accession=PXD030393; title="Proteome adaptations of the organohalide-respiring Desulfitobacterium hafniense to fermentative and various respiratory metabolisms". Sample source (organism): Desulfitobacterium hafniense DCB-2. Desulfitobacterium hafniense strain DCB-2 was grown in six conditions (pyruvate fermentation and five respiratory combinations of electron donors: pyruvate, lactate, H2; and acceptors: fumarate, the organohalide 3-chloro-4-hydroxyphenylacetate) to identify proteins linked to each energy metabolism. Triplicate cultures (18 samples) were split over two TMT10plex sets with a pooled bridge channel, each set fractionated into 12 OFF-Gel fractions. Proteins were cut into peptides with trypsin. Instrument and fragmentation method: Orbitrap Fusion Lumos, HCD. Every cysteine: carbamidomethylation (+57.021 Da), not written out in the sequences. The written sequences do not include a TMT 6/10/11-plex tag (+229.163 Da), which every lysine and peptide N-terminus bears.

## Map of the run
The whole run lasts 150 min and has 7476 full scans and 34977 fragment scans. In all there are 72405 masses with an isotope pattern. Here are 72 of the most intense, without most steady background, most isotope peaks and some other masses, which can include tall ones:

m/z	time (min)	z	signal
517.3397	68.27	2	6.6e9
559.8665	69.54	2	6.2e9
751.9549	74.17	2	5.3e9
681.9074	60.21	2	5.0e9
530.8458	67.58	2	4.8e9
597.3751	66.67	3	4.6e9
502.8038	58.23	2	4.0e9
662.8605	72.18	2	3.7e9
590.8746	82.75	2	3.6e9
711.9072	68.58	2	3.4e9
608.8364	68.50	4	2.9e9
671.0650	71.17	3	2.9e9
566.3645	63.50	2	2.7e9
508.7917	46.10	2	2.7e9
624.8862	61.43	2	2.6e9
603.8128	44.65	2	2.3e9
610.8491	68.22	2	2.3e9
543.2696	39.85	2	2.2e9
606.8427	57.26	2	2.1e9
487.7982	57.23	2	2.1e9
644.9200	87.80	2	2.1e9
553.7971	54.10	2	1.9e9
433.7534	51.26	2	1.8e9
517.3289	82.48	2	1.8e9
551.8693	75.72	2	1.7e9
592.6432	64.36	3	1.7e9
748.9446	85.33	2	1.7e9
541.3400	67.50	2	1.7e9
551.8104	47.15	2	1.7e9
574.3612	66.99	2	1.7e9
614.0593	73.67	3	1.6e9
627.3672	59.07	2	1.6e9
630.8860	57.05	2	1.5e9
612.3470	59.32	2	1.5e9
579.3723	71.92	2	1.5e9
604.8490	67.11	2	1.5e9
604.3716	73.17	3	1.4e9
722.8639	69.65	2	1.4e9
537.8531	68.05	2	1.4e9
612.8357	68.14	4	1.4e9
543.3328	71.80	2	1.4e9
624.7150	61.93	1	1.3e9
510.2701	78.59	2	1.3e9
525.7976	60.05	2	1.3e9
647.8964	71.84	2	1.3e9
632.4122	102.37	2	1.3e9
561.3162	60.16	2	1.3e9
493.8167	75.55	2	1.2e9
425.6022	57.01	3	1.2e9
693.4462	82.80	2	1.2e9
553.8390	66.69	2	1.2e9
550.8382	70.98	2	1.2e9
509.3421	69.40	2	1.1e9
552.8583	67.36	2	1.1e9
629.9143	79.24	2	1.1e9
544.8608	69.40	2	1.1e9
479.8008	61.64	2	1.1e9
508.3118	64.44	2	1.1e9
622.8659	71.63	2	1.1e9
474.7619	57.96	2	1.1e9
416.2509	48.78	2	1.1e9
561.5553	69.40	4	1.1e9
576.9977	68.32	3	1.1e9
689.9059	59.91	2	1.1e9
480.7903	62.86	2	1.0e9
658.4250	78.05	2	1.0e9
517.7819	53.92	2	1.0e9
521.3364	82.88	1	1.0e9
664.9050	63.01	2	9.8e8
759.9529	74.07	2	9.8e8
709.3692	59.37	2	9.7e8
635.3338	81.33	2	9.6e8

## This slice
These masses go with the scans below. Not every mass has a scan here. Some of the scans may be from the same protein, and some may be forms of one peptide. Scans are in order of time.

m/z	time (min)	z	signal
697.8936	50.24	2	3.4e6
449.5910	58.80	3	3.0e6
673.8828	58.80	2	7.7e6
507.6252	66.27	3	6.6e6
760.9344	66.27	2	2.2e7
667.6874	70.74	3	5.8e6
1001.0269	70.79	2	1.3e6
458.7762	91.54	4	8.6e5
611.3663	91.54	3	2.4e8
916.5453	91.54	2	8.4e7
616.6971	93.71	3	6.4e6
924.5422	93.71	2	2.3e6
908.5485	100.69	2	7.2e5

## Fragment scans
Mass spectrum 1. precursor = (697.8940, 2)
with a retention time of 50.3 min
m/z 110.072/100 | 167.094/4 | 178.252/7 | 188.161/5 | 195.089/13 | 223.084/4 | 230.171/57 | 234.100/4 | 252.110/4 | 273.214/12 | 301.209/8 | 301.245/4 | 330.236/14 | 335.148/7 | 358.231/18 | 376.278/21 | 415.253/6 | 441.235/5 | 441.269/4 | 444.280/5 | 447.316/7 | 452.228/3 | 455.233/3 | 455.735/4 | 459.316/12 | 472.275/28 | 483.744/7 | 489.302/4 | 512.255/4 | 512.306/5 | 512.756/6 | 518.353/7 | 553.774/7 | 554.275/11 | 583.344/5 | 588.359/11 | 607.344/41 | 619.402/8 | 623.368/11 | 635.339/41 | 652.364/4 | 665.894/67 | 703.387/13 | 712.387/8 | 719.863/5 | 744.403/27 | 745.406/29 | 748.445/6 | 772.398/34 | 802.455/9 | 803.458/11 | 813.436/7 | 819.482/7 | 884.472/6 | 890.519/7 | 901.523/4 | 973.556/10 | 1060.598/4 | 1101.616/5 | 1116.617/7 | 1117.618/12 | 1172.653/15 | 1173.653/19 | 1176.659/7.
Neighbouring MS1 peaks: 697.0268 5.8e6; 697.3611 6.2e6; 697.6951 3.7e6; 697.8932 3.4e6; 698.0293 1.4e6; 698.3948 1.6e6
Plausible peptides:
1. QM(ox)AAETAAK: fairly confident
Fragment annotation: 376.278: y1, 447.316: y2, 518.353: y3, 619.402: y4, 748.445: y5, 819.482: y6, 890.519: y7, 358.231: b1, 802.455: y6-NH3, 973.556: y8-CH4SO, 441.269: b2-CH4SO, 512.306: b3-CH4SO, 583.344: b4-CH4SO, 712.387: b5-CH4SO, 813.436: b6-CH4SO, 884.472: b7-CH4SO, 330.236: a1, 665.894: precursor-CH4SO++, 230.171: whole tag

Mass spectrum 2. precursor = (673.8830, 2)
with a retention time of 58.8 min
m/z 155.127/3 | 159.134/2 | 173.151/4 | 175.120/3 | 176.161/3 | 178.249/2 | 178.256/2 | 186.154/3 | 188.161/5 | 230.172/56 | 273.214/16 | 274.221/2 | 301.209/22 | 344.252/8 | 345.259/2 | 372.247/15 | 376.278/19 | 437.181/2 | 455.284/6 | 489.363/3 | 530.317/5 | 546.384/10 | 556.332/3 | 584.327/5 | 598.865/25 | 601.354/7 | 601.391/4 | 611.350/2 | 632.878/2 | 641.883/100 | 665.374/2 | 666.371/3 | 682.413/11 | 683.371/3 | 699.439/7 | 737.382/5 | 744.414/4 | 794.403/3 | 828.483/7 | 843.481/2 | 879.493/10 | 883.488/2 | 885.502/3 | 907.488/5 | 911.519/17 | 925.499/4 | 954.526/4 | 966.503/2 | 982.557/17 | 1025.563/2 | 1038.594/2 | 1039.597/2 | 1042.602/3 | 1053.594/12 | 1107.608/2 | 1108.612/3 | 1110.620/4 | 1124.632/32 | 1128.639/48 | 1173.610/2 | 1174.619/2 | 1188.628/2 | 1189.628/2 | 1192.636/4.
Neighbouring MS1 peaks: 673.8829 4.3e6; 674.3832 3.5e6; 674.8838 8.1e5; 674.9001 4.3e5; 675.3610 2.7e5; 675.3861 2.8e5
Plausible peptides:
1. AAM(ox)EH(ox)GLK: fairly confident
Fragment annotation: 376.278: y1, 489.363: y2, 546.384: y3, 699.439: y4, 828.483: y5, 301.209: b1, 372.247: b2, 682.413: y4-NH3, 911.519: y6-CH4SO, 982.557: y7-CH4SO, 455.284: b3-CH4SO, 584.327: b4-CH4SO, 737.382: b5-CH4SO, 794.403: b6-CH4SO, 907.488: b7-CH4SO, 273.214: a1, 344.252: a2, 641.883: precursor-CH4SO++, 665.374: precursor-NH3++, 230.172: whole tag

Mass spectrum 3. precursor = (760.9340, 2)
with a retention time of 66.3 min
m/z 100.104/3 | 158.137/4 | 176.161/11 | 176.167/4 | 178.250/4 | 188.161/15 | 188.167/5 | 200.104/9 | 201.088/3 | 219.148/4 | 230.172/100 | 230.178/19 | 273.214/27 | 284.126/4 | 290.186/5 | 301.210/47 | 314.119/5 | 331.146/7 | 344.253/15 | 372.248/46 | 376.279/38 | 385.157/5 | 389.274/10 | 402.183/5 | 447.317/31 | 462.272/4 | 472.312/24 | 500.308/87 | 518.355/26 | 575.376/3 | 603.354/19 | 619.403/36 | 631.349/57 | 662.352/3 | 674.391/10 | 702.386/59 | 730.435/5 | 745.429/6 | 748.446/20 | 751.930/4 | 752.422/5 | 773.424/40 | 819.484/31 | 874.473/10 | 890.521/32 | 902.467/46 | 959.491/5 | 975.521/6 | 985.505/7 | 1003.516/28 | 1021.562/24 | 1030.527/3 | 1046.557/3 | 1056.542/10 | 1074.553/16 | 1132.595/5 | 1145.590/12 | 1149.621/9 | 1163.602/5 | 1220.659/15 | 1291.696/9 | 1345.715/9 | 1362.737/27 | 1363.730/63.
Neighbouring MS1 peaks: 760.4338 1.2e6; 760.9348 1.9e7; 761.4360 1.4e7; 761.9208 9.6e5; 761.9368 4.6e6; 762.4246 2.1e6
Compared with scan 1, the neutral mass is about 126.08 Da heavier. Recurring here: that scan's y1, y2, y3, y4, y5, y6 and y7.
Plausible peptides:
1. AAQMAAETAAK: confident
Fragment annotation: 376.279: y1, 447.317: y2, 518.355: y3, 619.403: y4, 748.446: y5, 819.484: y6, 890.521: y7, 1021.562: y8, 1149.621: y9, 1220.659: y10, 301.210: b1, 372.248: b2, 500.308: b3, 631.349: b4, 702.386: b5, 773.424: b6, 902.467: b7, 1003.516: b8, 1074.553: b9, 1145.590: b10, 730.435: y5-H2O, 1132.595: y9-NH3, 985.505: b8-H2O, 1056.542: b9-H2O, 273.214: a1, 344.253: a2, 472.312: a3, 603.354: a4, 674.391: a5, 745.429: a6, 874.473: a7, 975.521: a8, 1046.557: a9, 751.930: precursor-H2O++, 752.422: precursor-NH3++, 200.104: internal AQ, 201.088: internal AE, 331.146: internal AQM, 402.183: internal AQMA, 230.172: whole tag

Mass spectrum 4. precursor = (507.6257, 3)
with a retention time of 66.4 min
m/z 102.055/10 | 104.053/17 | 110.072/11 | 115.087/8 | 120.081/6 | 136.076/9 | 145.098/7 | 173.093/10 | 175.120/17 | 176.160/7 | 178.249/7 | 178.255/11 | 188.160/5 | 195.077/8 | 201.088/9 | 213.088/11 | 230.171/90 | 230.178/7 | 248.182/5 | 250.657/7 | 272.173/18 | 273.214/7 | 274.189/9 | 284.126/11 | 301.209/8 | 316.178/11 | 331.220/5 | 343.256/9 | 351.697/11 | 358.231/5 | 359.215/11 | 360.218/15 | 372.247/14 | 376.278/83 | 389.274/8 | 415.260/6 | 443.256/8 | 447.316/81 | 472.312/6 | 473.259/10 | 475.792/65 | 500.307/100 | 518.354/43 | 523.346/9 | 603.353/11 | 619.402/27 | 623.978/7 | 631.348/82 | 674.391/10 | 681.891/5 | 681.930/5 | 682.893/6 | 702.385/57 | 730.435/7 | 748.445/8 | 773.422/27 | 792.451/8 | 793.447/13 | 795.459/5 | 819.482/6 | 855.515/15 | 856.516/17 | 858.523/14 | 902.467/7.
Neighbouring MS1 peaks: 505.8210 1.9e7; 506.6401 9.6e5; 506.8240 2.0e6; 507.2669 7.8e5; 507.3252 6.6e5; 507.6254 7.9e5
Same neutral mass as scan 3, at another charge and at about the same time. Recurring here: that scan's b6, b7, y1, y2, y3, y4, y5 and y6.
Plausible peptides:
1. AAQMAAETAAK: confident
Fragment annotation: 376.278: y1, 447.316: y2, 518.354: y3, 619.402: y4, 748.445: y5, 819.482: y6, 301.209: b1, 372.247: b2, 500.307: b3, 631.348: b4, 702.385: b5, 773.422: b6, 902.467: b7, 730.435: y5-H2O, 273.214: a1, 472.312: a3, 603.353: a4, 674.391: a5, 145.098: internal TA-CO, 173.093: internal TA, 201.088: internal AE, 102.055: immonium E, 104.053: immonium M, 230.171: whole tag

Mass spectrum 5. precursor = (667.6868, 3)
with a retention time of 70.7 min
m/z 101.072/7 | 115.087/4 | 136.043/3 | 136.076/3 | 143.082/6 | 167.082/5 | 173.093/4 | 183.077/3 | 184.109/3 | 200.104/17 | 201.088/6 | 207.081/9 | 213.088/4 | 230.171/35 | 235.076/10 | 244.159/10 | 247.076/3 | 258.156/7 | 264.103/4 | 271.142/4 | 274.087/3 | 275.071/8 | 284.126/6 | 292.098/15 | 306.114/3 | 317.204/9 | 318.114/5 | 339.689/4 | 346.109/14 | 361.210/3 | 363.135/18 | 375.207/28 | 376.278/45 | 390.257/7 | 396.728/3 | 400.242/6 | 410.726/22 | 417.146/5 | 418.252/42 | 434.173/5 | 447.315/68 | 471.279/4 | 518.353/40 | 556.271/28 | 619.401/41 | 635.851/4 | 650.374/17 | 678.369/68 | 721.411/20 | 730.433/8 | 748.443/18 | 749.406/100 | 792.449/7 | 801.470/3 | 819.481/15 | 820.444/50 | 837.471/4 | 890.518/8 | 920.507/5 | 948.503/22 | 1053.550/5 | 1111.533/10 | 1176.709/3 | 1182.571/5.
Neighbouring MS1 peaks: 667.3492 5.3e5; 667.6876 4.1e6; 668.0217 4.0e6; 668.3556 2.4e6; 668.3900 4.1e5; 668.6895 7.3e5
Compared with scan 4, this peptide measures about 480.18 Da heavier. Shared peaks include scan 4's y1, y2, y3, y4, y5 and y6. Shifted by that mass: that scan's b4 to 1111.533 (b8 here), b5 to 1182.571 (b9 here).
Plausible peptides:
1. STPYAAQM(diox)AAETAAK: fairly confident
Fragment annotation: 376.278: y1, 447.315: y2, 518.353: y3, 619.401: y4, 748.443: y5, 819.481: y6, 890.518: y7, 1053.550: y8, 317.204: b1, 418.252: b2, 678.369: b4, 749.406: b5, 820.444: b6, 948.503: b7, 1111.533: b8, 1182.571: b9, 730.433: y5-H2O, 801.470: y6-H2O, 400.242: b2-H2O, 390.257: a2, 650.374: a4, 721.411: a5, 792.449: a6, 920.507: a7, 115.087: internal AA-CO, 143.082: internal AA, 173.093: internal TA, 183.077: internal AE-H2O, 200.104: internal AQ, 201.088: internal AE, 207.081: internal M(diox)A-CO, 235.076: internal M(diox)A, 264.103: internal QM(diox)-CO, 271.142: internal AAQ, 292.098: internal QM(diox), 306.114: internal M(diox)AA, 363.135: internal AQM(diox), 434.173: internal AAQM(diox), 101.072: immonium Q, 136.076: immonium Y, 230.171: whole tag

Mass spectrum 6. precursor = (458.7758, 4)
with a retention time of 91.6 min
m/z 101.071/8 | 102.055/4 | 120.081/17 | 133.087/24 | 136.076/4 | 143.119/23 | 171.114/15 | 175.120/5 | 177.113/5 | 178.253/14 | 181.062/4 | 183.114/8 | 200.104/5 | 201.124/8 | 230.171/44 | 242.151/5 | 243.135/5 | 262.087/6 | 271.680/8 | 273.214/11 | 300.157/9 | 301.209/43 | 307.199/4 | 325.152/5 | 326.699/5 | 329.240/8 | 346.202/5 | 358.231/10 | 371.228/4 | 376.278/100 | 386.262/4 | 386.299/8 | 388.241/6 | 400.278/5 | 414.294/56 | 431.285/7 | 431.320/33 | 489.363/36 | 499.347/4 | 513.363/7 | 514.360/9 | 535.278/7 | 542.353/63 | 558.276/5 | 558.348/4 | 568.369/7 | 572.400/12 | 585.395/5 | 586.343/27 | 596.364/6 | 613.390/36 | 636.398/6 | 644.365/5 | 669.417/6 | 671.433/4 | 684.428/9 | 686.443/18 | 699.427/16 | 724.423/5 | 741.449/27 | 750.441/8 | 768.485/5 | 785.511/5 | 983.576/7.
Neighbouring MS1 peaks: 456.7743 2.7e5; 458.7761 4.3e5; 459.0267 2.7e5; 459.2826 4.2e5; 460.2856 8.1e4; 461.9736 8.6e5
Plausible peptides:
1. ALQAAGLEVNM(ox)IK: confident
Fragment annotation: 376.278: y1, 489.363: y2, 636.398: y3, 750.441: y4, 301.209: b1, 414.294: b2, 542.353: b3, 613.390: b4, 684.428: b5, 741.449: b6, 983.576: b8, 572.400: y3-CH4SO, 686.443: y4-CH4SO, 785.511: y5-CH4SO, 596.364: b4-NH3, 724.423: b6-NH3, 273.214: a1, 386.299: a2, 514.360: a3, 585.395: a4, 143.119: internal GL-CO, 171.114: internal GL, 200.104: internal QA, 242.151: internal LQ, 243.135: internal LE, 262.087: internal NM(ox), 300.157: internal GLE, 101.071: immonium Q, 102.055: immonium E, 230.171: whole tag

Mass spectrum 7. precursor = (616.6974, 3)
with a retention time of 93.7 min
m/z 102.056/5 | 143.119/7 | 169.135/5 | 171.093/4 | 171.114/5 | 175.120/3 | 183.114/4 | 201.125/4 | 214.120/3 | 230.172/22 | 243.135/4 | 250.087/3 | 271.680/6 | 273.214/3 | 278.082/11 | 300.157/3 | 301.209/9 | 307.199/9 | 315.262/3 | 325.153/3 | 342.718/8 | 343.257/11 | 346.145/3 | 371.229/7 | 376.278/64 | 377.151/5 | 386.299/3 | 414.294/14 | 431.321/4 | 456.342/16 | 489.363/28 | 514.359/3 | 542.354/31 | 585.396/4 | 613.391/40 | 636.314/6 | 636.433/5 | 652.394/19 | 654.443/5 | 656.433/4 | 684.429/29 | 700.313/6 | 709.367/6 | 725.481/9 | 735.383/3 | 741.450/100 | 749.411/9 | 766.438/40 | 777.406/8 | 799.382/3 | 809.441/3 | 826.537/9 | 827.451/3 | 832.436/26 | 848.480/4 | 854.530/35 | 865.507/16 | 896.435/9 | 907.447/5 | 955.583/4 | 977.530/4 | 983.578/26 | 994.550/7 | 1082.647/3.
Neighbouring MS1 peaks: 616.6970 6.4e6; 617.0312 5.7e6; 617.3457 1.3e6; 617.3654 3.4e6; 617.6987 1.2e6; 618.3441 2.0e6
Relative to scan 6, this peptide measures about 16.00 Da heavier. Shared peaks include that scan's b2, b3, b4, b5, b6, b8, y1 and y2. Shifted by that mass: that scan's y3 to 652.394, y4 to 766.438.
Plausible peptides:
1. ALQAAGLEVNM(diox)IK: fairly confident
Fragment annotation: 376.278: y1, 489.363: y2, 652.394: y3, 766.438: y4, 865.507: y5, 994.550: y6, 301.209: b1, 414.294: b2, 542.354: b3, 613.391: b4, 684.429: b5, 741.450: b6, 854.530: b7, 983.578: b8, 1082.647: b9, 749.411: y4-NH3, 848.480: y5-NH3, 977.530: y6-NH3, 273.214: a1, 386.299: a2, 514.359: a3, 585.396: a4, 656.433: a5, 826.537: a7, 955.583: a8, 143.119: internal GL-CO, 171.114: internal GL, 214.120: internal VN, 243.135: internal LE, 250.087: internal NM(diox)-CO, 278.082: internal NM(diox), 300.157: internal GLE, 377.151: internal VNM(diox), 102.056: immonium E, 230.172: whole tag

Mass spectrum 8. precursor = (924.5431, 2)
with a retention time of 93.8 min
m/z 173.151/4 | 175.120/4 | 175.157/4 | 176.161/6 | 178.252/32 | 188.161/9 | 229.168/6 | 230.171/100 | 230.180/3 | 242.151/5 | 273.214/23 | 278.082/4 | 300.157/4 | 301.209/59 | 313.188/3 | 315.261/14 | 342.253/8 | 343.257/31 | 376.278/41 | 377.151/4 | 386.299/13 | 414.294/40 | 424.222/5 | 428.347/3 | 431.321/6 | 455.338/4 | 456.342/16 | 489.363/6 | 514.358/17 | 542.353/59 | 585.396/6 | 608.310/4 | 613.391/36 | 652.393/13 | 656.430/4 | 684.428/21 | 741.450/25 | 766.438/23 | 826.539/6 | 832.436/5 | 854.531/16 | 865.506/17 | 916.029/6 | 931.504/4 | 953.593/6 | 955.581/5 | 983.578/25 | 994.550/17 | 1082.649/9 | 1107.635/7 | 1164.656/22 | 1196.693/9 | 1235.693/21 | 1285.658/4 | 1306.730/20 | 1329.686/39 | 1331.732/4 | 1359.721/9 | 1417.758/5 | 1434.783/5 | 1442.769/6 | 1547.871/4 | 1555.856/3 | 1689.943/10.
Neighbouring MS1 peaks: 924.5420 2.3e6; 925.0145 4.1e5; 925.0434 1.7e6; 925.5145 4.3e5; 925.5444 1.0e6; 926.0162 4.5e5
Same neutral mass as scan 7, in a different charge state and at about the same time. Recurring here: scan 7's b8, b9, y1, y2, y3, y4, y5 and y6.
Plausible peptides:
1. ALQAAGLEVNM(diox)IK: fairly confident
Fragment annotation: 376.278: y1, 489.363: y2, 652.393: y3, 766.438: y4, 865.506: y5, 994.550: y6, 1107.635: y7, 1164.656: y8, 1235.693: y9, 1306.730: y10, 1434.783: y11, 1547.871: y12, 301.209: b1, 414.294: b2, 542.353: b3, 613.391: b4, 684.428: b5, 741.450: b6, 854.531: b7, 983.578: b8, 1082.649: b9, 1196.693: b10, 1359.721: b11, 1417.758: y11-NH3, 273.214: a1, 386.299: a2, 514.358: a3, 585.396: a4, 656.430: a5, 826.539: a7, 955.581: a8, 1331.732: a11, 916.029: precursor-NH3++, 242.151: internal LQ, 278.082: internal NM(diox), 300.157: internal GLE, 313.188: internal LQA, 377.151: internal VNM(diox), 230.171: whole tag

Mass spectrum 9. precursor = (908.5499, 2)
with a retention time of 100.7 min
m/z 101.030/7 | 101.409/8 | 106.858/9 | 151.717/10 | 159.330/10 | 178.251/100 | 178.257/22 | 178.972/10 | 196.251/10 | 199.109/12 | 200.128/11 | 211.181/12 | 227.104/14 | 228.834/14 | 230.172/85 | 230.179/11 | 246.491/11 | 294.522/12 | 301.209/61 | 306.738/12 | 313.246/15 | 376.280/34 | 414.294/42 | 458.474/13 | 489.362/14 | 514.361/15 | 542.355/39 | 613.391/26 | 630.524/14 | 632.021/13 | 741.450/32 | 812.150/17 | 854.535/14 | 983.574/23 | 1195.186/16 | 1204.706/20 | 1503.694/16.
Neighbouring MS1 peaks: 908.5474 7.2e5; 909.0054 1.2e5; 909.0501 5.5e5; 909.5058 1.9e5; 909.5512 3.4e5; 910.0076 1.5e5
Relative to scan 6, this peptide measures about 15.99 Da lighter. The peaks in common include that scan's b1, b2, b3, b4, b6, b8, y1 and y2.
Plausible peptides:
1. ALQAAGLEVNMIK: confident
Fragment annotation: 376.280: y1, 489.362: y2, 301.209: b1, 414.294: b2, 542.355: b3, 613.391: b4, 741.450: b6, 854.535: b7, 983.574: b8, 514.361: a3, 230.172: whole tag

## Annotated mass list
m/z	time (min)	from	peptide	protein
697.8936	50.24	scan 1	QM(ox)AAETAAK	rpsK
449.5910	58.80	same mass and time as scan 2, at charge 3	AAM(ox)EH(ox)GLK	rpsK
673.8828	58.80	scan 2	AAM(ox)EH(ox)GLK	rpsK
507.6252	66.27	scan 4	AAQMAAETAAK	rpsK
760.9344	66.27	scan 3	AAQMAAETAAK	rpsK
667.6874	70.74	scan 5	STPYAAQM(diox)AAETAAK	rpsK
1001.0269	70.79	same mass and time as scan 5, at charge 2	STPYAAQM(diox)AAETAAK	rpsK
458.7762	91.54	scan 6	ALQAAGLEVNM(ox)IK	rpsK
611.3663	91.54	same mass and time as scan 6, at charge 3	ALQAAGLEVNM(ox)IK	rpsK
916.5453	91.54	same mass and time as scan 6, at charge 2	ALQAAGLEVNM(ox)IK	rpsK
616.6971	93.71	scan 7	ALQAAGLEVNM(diox)IK	rpsK
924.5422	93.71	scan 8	ALQAAGLEVNM(diox)IK	rpsK
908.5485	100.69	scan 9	ALQAAGLEVNMIK	rpsK

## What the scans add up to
- Scans 1, 2, 3, 4, 5, 6, 7, 8 and 9: 5 peptides of Small ribosomal subunit protein uS11 (rpsK, B8G1Z2). These scans cover residues 58-80 and 99-111 of its 129 residues.